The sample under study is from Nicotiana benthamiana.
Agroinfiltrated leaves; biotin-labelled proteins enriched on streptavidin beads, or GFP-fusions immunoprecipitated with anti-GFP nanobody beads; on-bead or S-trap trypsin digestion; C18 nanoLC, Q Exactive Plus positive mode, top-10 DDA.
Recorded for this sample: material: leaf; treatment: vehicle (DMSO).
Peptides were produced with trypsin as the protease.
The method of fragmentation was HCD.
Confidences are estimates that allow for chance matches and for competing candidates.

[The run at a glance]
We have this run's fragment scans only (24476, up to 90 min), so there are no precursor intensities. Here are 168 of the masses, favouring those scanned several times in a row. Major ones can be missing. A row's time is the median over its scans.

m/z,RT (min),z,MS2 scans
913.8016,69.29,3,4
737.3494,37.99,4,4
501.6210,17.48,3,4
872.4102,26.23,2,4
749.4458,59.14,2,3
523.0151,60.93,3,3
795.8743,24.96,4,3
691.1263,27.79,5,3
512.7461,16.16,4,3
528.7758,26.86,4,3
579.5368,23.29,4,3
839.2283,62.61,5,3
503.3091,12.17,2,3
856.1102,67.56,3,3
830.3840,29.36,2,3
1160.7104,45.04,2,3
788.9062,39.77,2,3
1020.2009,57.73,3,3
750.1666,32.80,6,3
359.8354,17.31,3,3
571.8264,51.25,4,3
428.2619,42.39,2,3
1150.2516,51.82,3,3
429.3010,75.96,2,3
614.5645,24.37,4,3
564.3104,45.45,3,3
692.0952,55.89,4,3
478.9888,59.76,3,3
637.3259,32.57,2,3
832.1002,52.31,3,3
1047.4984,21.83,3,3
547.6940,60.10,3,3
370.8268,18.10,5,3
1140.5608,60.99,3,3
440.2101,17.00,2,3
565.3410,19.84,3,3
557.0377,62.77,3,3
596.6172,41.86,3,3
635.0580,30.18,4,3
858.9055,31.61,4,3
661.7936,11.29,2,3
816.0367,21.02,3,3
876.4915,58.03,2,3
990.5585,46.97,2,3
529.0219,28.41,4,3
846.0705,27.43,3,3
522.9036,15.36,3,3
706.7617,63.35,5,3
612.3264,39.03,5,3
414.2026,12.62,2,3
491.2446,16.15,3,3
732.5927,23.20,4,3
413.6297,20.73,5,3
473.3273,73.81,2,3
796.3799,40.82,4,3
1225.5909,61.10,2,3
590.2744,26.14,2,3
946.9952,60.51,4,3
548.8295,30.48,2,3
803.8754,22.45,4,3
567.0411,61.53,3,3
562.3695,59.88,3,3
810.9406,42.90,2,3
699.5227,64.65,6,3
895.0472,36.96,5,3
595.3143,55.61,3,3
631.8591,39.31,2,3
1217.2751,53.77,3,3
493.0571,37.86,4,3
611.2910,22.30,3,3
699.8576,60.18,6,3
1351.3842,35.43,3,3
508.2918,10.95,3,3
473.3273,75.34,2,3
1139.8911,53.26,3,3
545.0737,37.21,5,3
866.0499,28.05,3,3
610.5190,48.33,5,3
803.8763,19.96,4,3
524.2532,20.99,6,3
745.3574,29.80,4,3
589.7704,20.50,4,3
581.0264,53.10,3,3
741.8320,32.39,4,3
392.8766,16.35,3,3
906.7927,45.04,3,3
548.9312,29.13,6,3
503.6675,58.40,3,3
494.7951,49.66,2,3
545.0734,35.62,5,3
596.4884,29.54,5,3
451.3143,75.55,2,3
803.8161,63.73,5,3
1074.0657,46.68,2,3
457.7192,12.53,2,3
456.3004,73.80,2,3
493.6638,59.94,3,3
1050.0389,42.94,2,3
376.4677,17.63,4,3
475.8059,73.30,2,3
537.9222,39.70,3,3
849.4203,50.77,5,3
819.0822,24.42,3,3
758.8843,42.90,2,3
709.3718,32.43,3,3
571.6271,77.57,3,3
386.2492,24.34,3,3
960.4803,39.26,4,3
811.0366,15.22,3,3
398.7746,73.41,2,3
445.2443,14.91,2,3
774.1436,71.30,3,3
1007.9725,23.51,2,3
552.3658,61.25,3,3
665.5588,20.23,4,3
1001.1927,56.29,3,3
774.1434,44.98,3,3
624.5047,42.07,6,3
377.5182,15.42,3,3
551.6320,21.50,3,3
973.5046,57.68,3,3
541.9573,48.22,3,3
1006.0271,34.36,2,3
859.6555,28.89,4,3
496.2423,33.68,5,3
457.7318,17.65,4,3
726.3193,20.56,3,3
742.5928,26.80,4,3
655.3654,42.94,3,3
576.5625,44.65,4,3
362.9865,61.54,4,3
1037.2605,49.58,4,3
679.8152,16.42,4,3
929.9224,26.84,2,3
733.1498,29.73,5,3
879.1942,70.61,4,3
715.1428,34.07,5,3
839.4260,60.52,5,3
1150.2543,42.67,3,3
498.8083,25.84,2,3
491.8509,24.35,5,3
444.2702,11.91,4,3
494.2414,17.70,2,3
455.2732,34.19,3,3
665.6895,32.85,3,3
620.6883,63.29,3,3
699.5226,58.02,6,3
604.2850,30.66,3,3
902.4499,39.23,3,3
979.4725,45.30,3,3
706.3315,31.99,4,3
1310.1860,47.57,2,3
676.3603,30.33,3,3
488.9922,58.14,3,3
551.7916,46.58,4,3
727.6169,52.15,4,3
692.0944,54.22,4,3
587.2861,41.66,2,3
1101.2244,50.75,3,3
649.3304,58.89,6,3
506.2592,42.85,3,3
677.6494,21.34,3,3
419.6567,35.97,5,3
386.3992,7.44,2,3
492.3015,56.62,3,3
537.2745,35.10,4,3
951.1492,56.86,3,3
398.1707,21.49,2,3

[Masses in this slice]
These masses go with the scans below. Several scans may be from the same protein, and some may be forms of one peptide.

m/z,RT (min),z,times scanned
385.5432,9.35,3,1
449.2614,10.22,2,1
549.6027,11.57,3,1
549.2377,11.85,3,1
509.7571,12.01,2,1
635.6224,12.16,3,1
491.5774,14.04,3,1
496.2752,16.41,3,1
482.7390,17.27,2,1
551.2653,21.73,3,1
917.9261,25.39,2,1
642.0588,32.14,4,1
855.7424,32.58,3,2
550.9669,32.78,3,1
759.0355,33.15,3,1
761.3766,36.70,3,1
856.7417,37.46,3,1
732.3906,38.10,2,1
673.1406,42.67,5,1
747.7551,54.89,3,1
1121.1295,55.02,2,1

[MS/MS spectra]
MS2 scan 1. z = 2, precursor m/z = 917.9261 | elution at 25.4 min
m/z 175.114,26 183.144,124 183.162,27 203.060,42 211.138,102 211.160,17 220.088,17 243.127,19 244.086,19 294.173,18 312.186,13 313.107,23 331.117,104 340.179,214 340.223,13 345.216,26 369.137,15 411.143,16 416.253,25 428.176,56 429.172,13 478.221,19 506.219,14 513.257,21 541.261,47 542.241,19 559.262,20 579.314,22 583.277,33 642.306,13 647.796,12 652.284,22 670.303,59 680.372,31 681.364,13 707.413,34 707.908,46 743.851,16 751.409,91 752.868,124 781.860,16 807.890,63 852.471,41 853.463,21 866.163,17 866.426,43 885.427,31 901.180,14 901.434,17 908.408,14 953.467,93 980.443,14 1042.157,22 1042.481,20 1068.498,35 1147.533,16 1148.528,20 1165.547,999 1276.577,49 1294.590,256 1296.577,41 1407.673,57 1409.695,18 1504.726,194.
Call: SDQPIEPN[+0.9840]SDATYAGLR
Match probability: 0.99
Fragment ions: 428.176 b4, 541.261 b5, 583.277 y11 2+, 642.306 a6, 647.796 y12 2+, 670.303 b6, 680.372 y6, 751.409 y7, 752.868 y14 2+, 807.890 y15-H2O 2+, 953.467 y9, 1068.498 y10, 1147.533 y11-H2O, 1148.528 y11-NH3, 1165.547 y11, 1276.577 y12-H2O, 1294.590 y12, 1407.673 y13, 1504.726 y14

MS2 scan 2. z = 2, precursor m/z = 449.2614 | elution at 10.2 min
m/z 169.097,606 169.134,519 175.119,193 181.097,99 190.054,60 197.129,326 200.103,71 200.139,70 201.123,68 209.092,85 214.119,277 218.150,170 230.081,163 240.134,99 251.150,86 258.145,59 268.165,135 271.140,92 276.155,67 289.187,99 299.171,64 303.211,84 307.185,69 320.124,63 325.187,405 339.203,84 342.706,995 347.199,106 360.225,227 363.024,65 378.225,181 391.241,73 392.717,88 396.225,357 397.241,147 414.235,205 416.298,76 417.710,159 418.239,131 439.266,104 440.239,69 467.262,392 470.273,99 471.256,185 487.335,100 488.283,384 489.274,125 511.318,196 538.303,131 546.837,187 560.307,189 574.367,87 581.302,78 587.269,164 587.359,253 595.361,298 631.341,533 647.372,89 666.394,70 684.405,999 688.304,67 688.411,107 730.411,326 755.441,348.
Call: AAAPVQAAKA
Match probability: 0.99
Fragment ions: 200.139 y2-H2O, 201.123 y2-NH3, 214.119 b3, 218.150 y2, 240.134 internal AAP, 268.165 internal APV, 271.140 internal QAA, 289.187 y3, 299.171 internal VQA, 325.187 internal PVQ, 339.203 internal AAPV, 342.706 y7 2+, 360.225 y4, 378.225 y8 2+, 396.225 b9-NH3 2+, 467.262 internal PVQAA, 471.256 y5-NH3, 488.283 y5, 538.303 b6, 595.361 internal PVQAAK, 684.405 y7, 755.441 y8

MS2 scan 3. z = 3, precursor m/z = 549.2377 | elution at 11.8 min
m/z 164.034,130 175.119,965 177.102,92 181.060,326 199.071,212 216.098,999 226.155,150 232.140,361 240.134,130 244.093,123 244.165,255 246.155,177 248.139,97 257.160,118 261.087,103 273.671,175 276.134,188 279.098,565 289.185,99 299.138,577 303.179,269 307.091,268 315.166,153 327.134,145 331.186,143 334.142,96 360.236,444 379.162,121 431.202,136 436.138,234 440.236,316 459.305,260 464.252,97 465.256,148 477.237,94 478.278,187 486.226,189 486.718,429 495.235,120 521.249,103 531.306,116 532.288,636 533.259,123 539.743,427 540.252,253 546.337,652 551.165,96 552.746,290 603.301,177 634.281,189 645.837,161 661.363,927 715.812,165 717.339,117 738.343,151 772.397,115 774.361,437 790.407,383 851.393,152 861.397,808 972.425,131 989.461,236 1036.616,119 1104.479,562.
Call: SQYYDQSGNYHQR
Match probability: 0.99
Fragment ions: 175.119 y1, 199.071 b2-NH3, 216.098 b2, 303.179 y2, 379.162 b3, 431.202 y7 2+, 440.236 y3, 486.226 y8-H2O 2+, 486.718 y8-NH3 2+, 495.235 y8 2+, 552.746 y9 2+, 603.301 y4, 634.281 y10 2+, 715.812 y11 2+, 717.339 y5, 774.361 y6, 861.397 y7, 972.425 y8-NH3, 989.461 y8, 1104.479 y9

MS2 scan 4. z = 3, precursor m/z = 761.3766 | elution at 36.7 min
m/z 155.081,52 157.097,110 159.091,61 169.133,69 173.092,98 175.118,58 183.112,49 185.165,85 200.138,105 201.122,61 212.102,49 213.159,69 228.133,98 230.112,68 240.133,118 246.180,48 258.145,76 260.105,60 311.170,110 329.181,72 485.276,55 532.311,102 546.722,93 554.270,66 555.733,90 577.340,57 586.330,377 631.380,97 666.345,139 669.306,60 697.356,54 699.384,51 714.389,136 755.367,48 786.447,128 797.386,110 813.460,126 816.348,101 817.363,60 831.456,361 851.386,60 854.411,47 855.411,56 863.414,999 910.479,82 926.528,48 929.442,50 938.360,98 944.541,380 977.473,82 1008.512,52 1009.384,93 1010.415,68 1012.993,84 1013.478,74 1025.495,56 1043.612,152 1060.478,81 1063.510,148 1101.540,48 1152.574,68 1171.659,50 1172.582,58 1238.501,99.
Call: GVTALDPRANDFDLMYEQVK
Match probability: 0.99
Fragment ions: 157.097 b2, 240.133 b3-H2O, 246.180 y2, 258.145 b3, 311.170 b4-H2O, 329.181 b4, 485.276 y4-H2O, 554.270 internal PRAND, 666.345 y5, 755.367 p-H2O 3+, 797.386 y6, 854.411 y14-H2O 2+, 863.414 y14 2+, 910.479 y7, 977.473 y16 2+, 1012.993 y17 2+, 1025.495 y8, 1063.510 y18 2+

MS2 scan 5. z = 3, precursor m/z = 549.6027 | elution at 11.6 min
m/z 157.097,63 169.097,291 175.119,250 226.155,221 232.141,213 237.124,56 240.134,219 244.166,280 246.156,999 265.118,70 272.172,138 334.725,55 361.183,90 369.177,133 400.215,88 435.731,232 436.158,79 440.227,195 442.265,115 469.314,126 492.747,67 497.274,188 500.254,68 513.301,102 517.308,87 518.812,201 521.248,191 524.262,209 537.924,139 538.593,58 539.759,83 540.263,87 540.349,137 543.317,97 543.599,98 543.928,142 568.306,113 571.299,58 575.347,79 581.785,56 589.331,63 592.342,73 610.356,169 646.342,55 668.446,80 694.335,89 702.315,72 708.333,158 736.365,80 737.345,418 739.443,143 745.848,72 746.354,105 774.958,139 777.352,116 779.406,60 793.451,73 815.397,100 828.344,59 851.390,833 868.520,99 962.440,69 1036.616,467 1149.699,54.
Call: GVGDRYEAGGPAREGR
Match probability: 0.99
Fragment ions: 157.097 b2, 175.119 y1, 232.141 y2, 361.183 y3, 400.215 y8 2+, 435.731 y9 2+, 500.254 y10 2+, 521.248 b11-H2O 2+, 543.599 p-H2O 3+, 543.928 p-NH3 3+, 571.299 y5-NH3, 581.785 y11 2+, 708.333 b14 2+, 737.345 y14-NH3 2+, 777.352 b7, 962.440 b10

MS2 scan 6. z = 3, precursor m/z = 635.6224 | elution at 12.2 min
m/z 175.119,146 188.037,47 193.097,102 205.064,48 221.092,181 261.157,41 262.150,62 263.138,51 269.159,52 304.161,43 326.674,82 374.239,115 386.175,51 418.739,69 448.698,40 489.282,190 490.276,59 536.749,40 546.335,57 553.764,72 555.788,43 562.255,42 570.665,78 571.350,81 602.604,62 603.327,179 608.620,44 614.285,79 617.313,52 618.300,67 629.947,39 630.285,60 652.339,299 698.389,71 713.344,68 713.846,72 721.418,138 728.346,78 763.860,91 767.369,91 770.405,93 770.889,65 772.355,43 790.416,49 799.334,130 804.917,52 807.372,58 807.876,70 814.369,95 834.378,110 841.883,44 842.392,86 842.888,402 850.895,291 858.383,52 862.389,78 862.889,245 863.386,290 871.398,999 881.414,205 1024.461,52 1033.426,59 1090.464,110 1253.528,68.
Call: YGGSDRYPE[+57.0215]NGYGKER
Match probability: 0.65
Runners-up: anything else, probability 0.35
Fragment ions: 175.119 y1, 193.097 a2, 221.092 b2, 304.161 y2, 326.674 y5 2+, 448.698 b8 2+, 489.282 y4, 553.764 y9 2+, 629.947 p-NH3 3+, 630.285 p-NH3 3+ 13C, 652.339 y5, 713.344 y11 2+, 713.846 y11 2+ 13C, 799.334 b7, 814.369 y13 2+, 834.378 y14-NH3 2+, 842.888 y14 2+, 862.389 y15-H2O 2+, 862.889 y15-NH3 2+, 863.386 y15-NH3 2+ 13C, 871.398 y15 2+, 1253.528 b11

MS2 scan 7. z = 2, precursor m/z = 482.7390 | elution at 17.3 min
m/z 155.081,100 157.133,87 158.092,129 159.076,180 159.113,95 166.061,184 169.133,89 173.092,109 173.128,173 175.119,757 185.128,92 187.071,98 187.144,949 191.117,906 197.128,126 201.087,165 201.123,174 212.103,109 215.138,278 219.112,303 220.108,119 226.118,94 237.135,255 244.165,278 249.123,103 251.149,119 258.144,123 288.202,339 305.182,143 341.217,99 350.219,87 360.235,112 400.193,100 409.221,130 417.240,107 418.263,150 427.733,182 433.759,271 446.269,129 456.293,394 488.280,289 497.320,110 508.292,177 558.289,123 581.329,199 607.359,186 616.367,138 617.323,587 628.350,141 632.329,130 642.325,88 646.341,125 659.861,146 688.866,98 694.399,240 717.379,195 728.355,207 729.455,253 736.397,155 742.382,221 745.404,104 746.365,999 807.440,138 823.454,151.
Call: AFEEAELR
Match probability: 0.99
Fragment ions: 158.092 y1-NH3, 175.119 y1, 191.117 a2, 219.112 b2, 288.202 y2, 417.240 y3, 488.280 y4, 617.323 y5, 728.355 y6-H2O, 746.365 y6

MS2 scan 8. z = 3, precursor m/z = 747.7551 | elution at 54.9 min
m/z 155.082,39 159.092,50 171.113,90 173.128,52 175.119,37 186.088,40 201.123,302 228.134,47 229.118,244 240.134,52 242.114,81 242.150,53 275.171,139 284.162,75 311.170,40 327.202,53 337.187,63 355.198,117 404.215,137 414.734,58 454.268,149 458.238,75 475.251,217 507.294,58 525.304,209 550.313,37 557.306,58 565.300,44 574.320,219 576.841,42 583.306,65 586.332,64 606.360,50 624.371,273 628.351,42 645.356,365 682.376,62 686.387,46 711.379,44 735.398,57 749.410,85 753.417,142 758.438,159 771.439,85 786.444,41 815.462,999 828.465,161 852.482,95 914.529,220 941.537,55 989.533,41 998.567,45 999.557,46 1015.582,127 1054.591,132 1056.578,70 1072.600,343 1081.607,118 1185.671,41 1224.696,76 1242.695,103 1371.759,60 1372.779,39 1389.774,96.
Call: VEPGSIVAVFGLGTVGLAVAEGAK
Match probability: 0.99
Fragment ions: 155.082 internal PG, 171.113 internal VA, 201.123 a2, 228.134 internal GLG, 229.118 b2, 242.114 internal PGS, 242.150 internal GLA, 275.171 y3, 355.198 internal PGSI, 404.215 y4, 454.268 internal PGSIV, 475.251 y5, 525.304 internal PGSIVA, 565.300 b6-H2O, 574.320 y6, 583.306 b6, 645.356 y7, 682.376 b7, 686.387 y15-H2O 2+, 735.398 b8-H2O, 753.417 b8, 758.438 y8, 771.439 y17-H2O 2+, 815.462 y9, 852.482 b9, 914.529 y10, 999.557 b10, 1015.582 y11, 1054.591 y12-H2O, 1056.578 b11, 1072.600 y12, 1224.696 y14-H2O, 1242.695 y14, 1371.759 y15-H2O, 1389.774 y15

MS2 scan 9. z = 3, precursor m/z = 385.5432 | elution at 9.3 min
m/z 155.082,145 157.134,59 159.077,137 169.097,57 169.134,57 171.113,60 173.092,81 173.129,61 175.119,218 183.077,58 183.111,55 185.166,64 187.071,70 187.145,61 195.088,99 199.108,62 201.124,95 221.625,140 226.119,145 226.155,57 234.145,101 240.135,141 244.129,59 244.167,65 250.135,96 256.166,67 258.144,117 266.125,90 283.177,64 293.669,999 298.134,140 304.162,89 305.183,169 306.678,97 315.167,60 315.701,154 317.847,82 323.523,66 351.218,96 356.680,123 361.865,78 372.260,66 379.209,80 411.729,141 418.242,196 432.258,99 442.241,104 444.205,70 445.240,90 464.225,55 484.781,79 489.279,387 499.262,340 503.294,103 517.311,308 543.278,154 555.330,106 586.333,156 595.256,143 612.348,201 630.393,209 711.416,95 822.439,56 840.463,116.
Call: ADKEVLGHASK
Match probability: 0.99
Fragment ions: 159.077 a2, 187.071 b2, 221.625 y4 2+, 234.145 y2, 250.135 y5 2+, 266.125 internal GHA, 305.183 y3, 306.678 y6 2+, 315.167 b3, 323.523 y9 3+, 361.865 y10 3+, 379.209 internal LGHA, 411.729 y8-H2O 2+, 442.241 y4, 444.205 b4, 484.781 y9 2+, 499.262 y5, 543.278 b5, 612.348 y6, 711.416 y7, 840.463 y8

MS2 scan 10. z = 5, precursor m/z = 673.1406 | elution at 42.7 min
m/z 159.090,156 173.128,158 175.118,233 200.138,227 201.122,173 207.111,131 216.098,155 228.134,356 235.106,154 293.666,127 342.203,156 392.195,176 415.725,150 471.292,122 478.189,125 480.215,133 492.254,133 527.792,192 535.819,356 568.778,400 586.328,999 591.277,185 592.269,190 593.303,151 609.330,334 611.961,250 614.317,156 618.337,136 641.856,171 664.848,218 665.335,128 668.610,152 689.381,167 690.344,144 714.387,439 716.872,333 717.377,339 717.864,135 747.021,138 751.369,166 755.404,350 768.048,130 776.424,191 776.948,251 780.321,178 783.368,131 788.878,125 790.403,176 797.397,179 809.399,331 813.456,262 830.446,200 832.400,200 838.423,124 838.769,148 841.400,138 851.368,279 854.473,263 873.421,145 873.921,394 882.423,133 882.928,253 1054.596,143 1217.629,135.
Call: FSINGKPIYHFMGTSTFSQYTVVHDVSVAK picked at isotope +1
Match probability: 0.75
Runners-up: FSIN[+0.9840]GKPIYHFMGTSTFSQYTVVHDVSVAK, probability 0.15
Deamidation and a 13C precursor both add about 1 Da.
Fragment ions, taking the likeliest candidate: 200.138 y2-H2O, 201.122 y2-NH3, 207.111 a2, 235.106 b2, 527.792 y10 2+, 609.330 y11 2+, 618.337 y6, 664.848 y12-NH3 2+, 716.872 y13 2+, 717.377 y13 2+ 13C, 755.404 y7, 788.878 b14-NH3 2+, 790.403 y14 2+, 797.397 b14 2+, 832.400 b15-NH3 2+, 854.473 y8, 882.423 b16-H2O 2+, 882.928 b16-NH3 2+, 1054.596 y10, 1217.629 y11

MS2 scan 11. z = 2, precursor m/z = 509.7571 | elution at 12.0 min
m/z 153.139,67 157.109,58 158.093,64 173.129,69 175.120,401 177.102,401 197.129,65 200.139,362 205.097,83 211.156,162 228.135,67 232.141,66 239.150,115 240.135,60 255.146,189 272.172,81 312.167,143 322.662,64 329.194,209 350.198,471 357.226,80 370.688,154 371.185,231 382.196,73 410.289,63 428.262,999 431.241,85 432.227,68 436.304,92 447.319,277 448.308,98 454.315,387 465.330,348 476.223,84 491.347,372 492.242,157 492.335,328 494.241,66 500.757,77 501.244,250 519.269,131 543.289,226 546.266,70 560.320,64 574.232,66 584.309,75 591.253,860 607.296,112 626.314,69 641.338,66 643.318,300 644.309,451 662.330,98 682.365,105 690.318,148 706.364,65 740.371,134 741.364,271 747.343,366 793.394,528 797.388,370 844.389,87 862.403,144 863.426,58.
Call: GFDRDVGPR
Match probability: 0.99
Fragment ions: 157.109 y1-H2O, 158.093 y1-NH3, 175.120 y1, 177.102 a2, 205.097 b2, 255.146 y2-NH3, 272.172 y2, 312.167 y3-NH3, 329.194 y3, 350.198 y6 2+, 428.262 y4, 476.223 b4, 500.757 p-H2O 2+, 501.244 p-NH3 2+, 543.289 y5, 574.232 b5-NH3, 591.253 b5, 662.330 a6, 682.365 y6-NH3, 690.318 b6, 747.343 b7, 797.388 y7-NH3, 844.389 b8

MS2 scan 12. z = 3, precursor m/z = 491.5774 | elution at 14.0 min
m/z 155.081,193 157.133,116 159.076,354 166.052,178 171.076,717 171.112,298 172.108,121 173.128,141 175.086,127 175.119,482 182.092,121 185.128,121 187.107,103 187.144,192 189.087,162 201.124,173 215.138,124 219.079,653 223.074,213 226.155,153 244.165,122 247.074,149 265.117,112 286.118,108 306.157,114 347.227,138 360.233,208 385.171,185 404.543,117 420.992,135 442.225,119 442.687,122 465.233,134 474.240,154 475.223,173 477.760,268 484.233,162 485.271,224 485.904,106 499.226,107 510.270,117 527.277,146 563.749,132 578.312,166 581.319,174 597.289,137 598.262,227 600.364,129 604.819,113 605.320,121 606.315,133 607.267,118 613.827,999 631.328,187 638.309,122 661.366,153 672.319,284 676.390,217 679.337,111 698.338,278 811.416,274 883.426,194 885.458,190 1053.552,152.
Call: DMAERGHSLESIK
Match probability: 0.99
Fragment ions: 219.079 a2, 247.074 b2, 347.227 y3, 442.687 b8 2+, 485.904 p-NH3 3+, 499.226 b9 2+, 563.749 b10 2+, 578.312 y10 2+, 598.262 b11-H2O 2+, 604.819 y11-H2O 2+, 605.320 y11-NH3 2+, 607.267 b11 2+, 613.827 y11 2+, 676.390 y6, 679.337 y12 2+

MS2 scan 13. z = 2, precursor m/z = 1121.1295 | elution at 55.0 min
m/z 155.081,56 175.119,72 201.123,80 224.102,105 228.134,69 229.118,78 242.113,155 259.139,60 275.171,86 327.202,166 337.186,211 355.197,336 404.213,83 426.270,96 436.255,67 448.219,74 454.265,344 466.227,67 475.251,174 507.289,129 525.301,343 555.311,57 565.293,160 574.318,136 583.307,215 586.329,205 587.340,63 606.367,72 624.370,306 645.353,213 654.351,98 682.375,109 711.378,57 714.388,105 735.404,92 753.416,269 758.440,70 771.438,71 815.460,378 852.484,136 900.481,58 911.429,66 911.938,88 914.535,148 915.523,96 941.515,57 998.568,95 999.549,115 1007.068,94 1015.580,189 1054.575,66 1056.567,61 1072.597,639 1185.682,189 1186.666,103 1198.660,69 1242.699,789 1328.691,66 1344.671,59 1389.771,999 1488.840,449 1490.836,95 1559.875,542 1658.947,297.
The same neutral mass as scan 8, in a different charge state and at about the same time. Recurring here: that scan's y7, y8, y9, y10, y11, y12, y14 and y15.
Call: VEPGSIVAVFGLGTVGLAVAEGAK
Match probability: 0.99
Fragment ions: 155.081 internal PG, 201.123 a2, 224.102 internal PGS-H2O, 228.134 internal GLG, 229.118 b2, 242.113 internal PGS, 275.171 y3, 355.197 internal PGSI, 404.213 y4, 454.265 internal PGSIV, 475.251 y5, 525.301 internal PGSIVA, 555.311 a6, 565.293 b6-H2O, 574.318 y6, 583.307 b6, 645.353 y7, 682.375 b7, 735.404 b8-H2O, 753.416 b8, 758.440 y8, 771.438 y17-H2O 2+, 815.460 y9, 852.484 b9, 914.535 y10, 999.549 b10, 1007.068 y22 2+, 1015.580 y11, 1056.567 b11, 1072.597 y12, 1185.682 y13, 1242.699 y14, 1389.771 y15, 1488.840 y16, 1559.875 y17, 1658.947 y18

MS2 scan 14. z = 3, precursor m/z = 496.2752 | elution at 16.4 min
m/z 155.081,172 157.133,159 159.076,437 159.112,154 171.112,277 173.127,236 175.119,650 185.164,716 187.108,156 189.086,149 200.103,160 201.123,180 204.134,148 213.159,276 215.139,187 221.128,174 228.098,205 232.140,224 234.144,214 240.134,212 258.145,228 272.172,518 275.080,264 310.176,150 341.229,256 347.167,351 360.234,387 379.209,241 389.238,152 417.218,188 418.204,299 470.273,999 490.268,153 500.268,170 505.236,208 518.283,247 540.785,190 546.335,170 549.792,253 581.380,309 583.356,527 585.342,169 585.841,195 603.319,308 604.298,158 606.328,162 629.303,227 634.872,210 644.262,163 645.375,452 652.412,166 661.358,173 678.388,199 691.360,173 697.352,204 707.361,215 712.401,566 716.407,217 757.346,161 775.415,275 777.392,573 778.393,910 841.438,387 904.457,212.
Call: RLAELEEKELEK
Match probability: 0.99
Fragment ions: 258.145 y2-H2O, 341.229 b3, 379.209 y6-H2O 2+, 389.238 y3, 470.273 b4, 490.268 p-H2O 3+, 500.268 y4-H2O, 518.283 y4, 540.785 b9-H2O 2+, 549.792 b9 2+, 583.356 b5, 606.328 b10 2+, 712.401 b6, 775.415 y6, 841.438 b7, 904.457 y7

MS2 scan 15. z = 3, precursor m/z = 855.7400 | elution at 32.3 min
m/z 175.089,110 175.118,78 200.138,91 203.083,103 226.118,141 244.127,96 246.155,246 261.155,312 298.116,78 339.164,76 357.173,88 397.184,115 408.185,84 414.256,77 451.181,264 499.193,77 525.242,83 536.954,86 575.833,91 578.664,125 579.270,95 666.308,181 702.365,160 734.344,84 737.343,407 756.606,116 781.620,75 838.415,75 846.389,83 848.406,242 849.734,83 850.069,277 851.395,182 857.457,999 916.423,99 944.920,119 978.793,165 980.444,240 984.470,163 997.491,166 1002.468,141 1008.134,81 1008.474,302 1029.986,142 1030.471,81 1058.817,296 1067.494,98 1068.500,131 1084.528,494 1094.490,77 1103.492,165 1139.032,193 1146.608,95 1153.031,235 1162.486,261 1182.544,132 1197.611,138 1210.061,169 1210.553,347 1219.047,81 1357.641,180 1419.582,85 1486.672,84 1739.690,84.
Call: AMEDAIREMDGAEFGDRPITVNK
Match probability: 0.90
Fragment ions: 175.089 a2, 203.083 b2, 244.127 y2-NH3, 261.155 y2, 414.256 y7 2+, 702.365 y13 2+, 849.734 p-H2O 3+, 850.069 p-NH3 3+, 916.423 b8, 1094.490 b20-H2O 2+, 1103.492 b20 2+, 1146.608 y10, 1153.031 b21 2+, 1162.486 b10, 1210.061 b22 2+, 1210.553 b22 2+ 13C, 1419.582 b13

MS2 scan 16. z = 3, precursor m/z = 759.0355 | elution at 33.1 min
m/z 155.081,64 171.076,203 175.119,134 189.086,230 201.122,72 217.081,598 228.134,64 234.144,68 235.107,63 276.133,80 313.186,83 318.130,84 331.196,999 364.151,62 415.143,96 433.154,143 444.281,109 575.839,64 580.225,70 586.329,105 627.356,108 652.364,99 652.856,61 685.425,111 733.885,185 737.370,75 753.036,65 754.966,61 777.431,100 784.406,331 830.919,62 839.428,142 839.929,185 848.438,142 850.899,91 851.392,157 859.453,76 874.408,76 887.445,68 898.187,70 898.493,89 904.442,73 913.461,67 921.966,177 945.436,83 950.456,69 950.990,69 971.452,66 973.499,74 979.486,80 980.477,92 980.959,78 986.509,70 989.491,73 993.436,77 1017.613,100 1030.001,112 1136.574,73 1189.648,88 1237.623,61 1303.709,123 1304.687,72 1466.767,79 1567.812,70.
Call: TDTDFQTYNGDGFKLQIPSK
Match probability: 0.99
Fragment ions: 189.086 a2, 217.081 b2, 234.144 y2, 276.133 internal FQ, 313.186 y3-H2O, 318.130 b3, 331.196 y3, 364.151 internal TDF, 415.143 b4-H2O, 433.154 b4, 444.281 y4, 580.225 b5, 586.329 y11-H2O 2+, 652.364 y12 2+, 685.425 y6, 733.885 y13 2+, 753.036 p-H2O 3+, 784.406 y14 2+, 839.428 y15-H2O 2+, 839.929 y15-NH3 2+, 848.438 y15 2+, 913.461 y16-NH3 2+, 921.966 y16 2+, 979.486 y17 2+, 1017.613 y9, 1030.001 y18 2+, 1189.648 y11, 1303.709 y12, 1466.767 y13, 1567.812 y14

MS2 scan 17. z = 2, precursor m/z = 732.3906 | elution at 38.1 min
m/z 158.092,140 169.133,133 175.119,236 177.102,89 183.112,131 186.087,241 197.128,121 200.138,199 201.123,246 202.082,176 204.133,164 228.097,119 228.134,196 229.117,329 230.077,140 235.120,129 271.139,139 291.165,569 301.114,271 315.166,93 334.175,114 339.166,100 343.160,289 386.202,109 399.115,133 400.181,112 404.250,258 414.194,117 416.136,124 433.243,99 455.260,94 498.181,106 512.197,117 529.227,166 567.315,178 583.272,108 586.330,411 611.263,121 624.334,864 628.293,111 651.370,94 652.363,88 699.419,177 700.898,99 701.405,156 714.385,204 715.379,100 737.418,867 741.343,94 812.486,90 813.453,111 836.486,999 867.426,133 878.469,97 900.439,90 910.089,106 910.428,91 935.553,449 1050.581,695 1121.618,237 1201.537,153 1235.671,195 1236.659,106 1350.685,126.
Call: LDNADVVLGYISGK
Match probability: 0.99
Fragment ions: 158.092 internal NA-CO, 186.087 internal NA, 201.123 a2, 202.082 internal DN-CO, 204.133 y2, 229.117 b2, 230.077 internal DN, 291.165 y3, 301.114 internal DNA, 315.166 a3, 334.175 internal LGY, 343.160 b3, 386.202 a4, 400.181 internal NADV, 404.250 y4, 414.194 b4, 433.243 internal VLGY, 512.197 b5-NH3, 529.227 b5, 567.315 y5, 611.263 b6-NH3, 624.334 y6, 628.293 b6, 737.418 y7, 836.486 y8, 935.553 y9, 1050.581 y10, 1121.618 y11, 1235.671 y12, 1350.685 y13

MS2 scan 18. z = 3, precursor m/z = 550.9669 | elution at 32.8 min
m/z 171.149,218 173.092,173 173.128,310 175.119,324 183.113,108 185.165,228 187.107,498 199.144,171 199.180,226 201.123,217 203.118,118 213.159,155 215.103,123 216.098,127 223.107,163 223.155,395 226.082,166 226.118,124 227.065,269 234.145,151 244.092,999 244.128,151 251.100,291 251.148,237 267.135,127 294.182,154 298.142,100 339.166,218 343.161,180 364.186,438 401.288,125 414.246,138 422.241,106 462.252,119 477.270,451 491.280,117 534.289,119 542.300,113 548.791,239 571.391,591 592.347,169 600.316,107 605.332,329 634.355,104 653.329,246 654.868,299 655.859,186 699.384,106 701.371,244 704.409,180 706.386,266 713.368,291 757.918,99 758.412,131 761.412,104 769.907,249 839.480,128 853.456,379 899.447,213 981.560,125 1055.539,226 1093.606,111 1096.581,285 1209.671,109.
Call: DQVVLDKFNGIQFK
Match probability: 0.99
Fragment ions: 216.098 a2, 226.082 b2-H2O, 227.065 b2-NH3, 244.092 b2, 294.182 y2, 343.161 b3, 422.241 y3, 491.280 y8 2+, 548.791 y9 2+, 592.347 y5, 605.332 y10 2+, 654.868 y11 2+, 704.409 y12 2+, 706.386 y6, 853.456 y7, 981.560 y8, 1096.581 y9, 1209.671 y10

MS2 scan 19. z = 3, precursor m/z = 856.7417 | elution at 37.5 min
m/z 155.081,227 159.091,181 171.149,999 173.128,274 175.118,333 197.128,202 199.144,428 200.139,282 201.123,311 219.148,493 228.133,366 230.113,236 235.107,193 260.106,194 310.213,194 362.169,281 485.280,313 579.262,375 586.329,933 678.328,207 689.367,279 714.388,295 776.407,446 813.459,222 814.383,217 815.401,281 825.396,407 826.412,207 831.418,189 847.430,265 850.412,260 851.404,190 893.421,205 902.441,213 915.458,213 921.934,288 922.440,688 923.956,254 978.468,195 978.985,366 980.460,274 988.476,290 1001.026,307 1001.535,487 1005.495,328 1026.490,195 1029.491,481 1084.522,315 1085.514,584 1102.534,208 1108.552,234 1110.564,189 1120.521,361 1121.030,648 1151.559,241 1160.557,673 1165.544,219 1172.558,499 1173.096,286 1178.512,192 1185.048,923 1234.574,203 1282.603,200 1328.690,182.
Call: VVEGMQFDRGYISPYFVTDSEK picked at isotope +1
Match probability: 0.99
Fragment ions: 171.149 a2, 199.144 b2, 579.262 y5, 678.328 y6, 825.396 y7, 831.418 y14 2+, 850.412 p-H2O 3+, 988.476 y8, 1026.490 y17 2+, 1085.514 y9, 1120.521 y19 2+, 1121.030 y19 2+ 13C, 1172.558 y10, 1185.048 y20 2+, 1234.574 y21 2+, 1282.603 b11

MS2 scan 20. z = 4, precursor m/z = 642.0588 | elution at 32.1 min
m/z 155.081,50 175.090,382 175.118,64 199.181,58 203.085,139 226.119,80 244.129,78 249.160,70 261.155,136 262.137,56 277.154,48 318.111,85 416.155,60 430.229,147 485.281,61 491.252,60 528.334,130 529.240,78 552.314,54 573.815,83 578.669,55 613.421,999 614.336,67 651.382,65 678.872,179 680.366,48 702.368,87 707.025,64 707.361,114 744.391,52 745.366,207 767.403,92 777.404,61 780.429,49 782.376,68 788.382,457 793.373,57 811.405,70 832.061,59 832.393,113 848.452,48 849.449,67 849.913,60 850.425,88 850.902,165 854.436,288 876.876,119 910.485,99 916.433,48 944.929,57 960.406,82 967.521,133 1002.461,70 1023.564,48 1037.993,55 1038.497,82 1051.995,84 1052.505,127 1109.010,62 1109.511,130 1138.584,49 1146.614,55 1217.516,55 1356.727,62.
Same neutral mass as scan 15, at another charge and at about the same time. Shared peaks include that scan's b2, y2 and y13 2+.
Call: AMEDAIREMDGAEFGDRPITVNK
Match probability: 0.90
Fragment ions: 175.090 a2, 203.085 b2, 244.129 y2-NH3, 261.155 y2, 573.815 y10 2+, 702.368 y13 2+, 707.025 y19 3+, 707.361 y19 3+ 13C, 745.366 y20 3+, 788.382 y21 3+, 832.061 y22 3+, 832.393 y22 3+ 13C

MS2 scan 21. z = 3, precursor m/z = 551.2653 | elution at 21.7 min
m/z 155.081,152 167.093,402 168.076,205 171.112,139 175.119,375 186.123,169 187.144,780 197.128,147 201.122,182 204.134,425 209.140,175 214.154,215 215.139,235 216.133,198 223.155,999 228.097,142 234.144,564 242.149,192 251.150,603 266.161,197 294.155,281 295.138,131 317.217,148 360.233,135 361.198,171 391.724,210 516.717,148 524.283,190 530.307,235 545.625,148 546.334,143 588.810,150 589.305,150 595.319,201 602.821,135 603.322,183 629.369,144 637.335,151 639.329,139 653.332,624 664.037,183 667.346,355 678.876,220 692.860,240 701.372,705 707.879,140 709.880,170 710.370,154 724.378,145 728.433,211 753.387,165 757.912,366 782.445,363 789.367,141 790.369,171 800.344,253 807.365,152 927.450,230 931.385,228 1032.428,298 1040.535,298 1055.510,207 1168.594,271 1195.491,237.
Call: TLQIYTMNNEHMR picked at isotope +1
Match probability: 0.75
Runners-up: anything else, probability 0.25
Fragment ions: 175.119 y1, 187.144 a2, 197.128 b2-H2O, 215.139 b2, 516.717 y8 2+, 800.344 y6, 931.385 y7, 1032.428 y8, 1195.491 y9

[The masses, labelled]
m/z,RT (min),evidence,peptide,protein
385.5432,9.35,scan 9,ADKEVLGHASK,"Chaperonin 60 subunit beta 2, chloroplastic (A0A1U7XDU4)"
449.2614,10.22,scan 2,AAAPVQAAKA,Phosphoribulokinase (A0A1U7XQM8)
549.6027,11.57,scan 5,GVGDRYEAGGPAREGR,Glycine-rich RNA-binding protein GRP1A-like isoform X1 (A0A1U7WIA6)
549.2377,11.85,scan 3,SQYYDQSGNYHQR,Uncharacterized protein LOC104233745 isoform X1 (A0A1U7XEV8)
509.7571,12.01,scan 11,GFDRDVGPR,Glycine-rich RNA-binding protein GRP1A-like isoform X1 (A0A1U7WIA6)
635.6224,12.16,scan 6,YGGSDRYPE[+57.0215]NGYGKER (uncertain),"Glycine-rich RNA-binding protein GRP1A-like isoform X1 (A0A1U7WIA6), if the peptide is right"
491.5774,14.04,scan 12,DMAERGHSLESIK,Phosphoribulokinase (A0A1U7XQM8)
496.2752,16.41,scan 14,RLAELEEKELEK,Coiled-coil domain-containing protein 124-like (A0A1U7VAR4)
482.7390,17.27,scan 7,AFEEAELR,Coiled-coil domain-containing protein 124-like (A0A1U7VAR4)
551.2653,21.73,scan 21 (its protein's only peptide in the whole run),TLQIYTMNNEHMR picked at isotope +1 (uncertain),"AAA-ATPase At3g50940 (A0A1S3YKD5), if the peptide is right (rests on one peptide)"
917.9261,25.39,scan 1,SDQPIEPN[+0.9840]SDATYAGLR,Uncharacterized protein LOC104233745 isoform X1 (A0A1U7XEV8)
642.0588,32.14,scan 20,AMEDAIREMDGAEFGDRPITVNK,Glycine-rich RNA-binding protein GRP1A-like isoform X1 (A0A1U7WIA6)
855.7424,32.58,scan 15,AMEDAIREMDGAEFGDRPITVNK,Glycine-rich RNA-binding protein GRP1A-like isoform X1 (A0A1U7WIA6)
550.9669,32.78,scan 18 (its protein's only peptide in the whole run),DQVVLDKFNGIQFK,AAA-ATPase At3g50940 (A0A1S3YKD5) (rests on one peptide)
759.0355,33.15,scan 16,TDTDFQTYNGDGFKLQIPSK,PSBP2 (or a close relative)
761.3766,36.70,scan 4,GVTALDPRANDFDLMYEQVK,Phosphoribulokinase (A0A1U7XQM8)
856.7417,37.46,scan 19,VVEGMQFDRGYISPYFVTDSEK picked at isotope +1,"Chaperonin 60 subunit beta 2, chloroplastic (A0A1U7XDU4)"
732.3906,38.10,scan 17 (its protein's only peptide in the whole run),LDNADVVLGYISGK,"Translation initiation factor IF-1, chloroplastic (A0A1U7VI16) (rests on one peptide)"
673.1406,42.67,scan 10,FSINGKPIYHFMGTSTFSQYTVVHDVSVAK picked at isotope +1 (uncertain),S-(hydroxymethyl)glutathione dehydrogenase (A0A1U7Y0I8)
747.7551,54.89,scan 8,VEPGSIVAVFGLGTVGLAVAEGAK,S-(hydroxymethyl)glutathione dehydrogenase (A0A1U7Y0I8)
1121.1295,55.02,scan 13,VEPGSIVAVFGLGTVGLAVAEGAK,S-(hydroxymethyl)glutathione dehydrogenase (A0A1U7Y0I8)

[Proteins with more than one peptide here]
- Scans 1 and 3: 2 peptides of Uncharacterized protein LOC104233745 isoform X1 (LOC104233745, A0A1U7XEV8, Nicotiana sylvestris). These scans cover residues 212-228 and 388-400 of its 437 residues.
- Scans 2, 4 and 12: 3 peptides of Phosphoribulokinase (LOC104236540, A0A1U7XQM8, Nicotiana sylvestris). These scans cover residues 127-146, 216-228 and 398-407 of its 407 residues.
- Scans 5, 11, 15 and 20: 3 peptides of Glycine-rich RNA-binding protein GRP1A-like isoform X1 (LOC104227768, A0A1U7WIA6, Nicotiana sylvestris). These scans cover residues 61-83 and 227-251 of its 275 residues. Scan 6 may belong here too.
- Scans 7 and 14: 2 peptides of Coiled-coil domain-containing protein 124-like (LOC104211553, A0A1U7VAR4, Nicotiana sylvestris). These scans cover residues 72-83 and 188-195 of its 232 residues.
- Scans 8, 10 and 13: 2 peptides of S-(hydroxymethyl)glutathione dehydrogenase (LOC104239734, A0A1U7Y0I8, Nicotiana sylvestris). These scans cover residues 133-162 and 192-215 of its 379 residues.
- Scans 9 and 19: 2 peptides of Chaperonin 60 subunit beta 2, chloroplastic (LOC104237729, A0A1U7XDU4, Nicotiana sylvestris). These scans cover residues 242-263 and 365-375 of its 599 residues.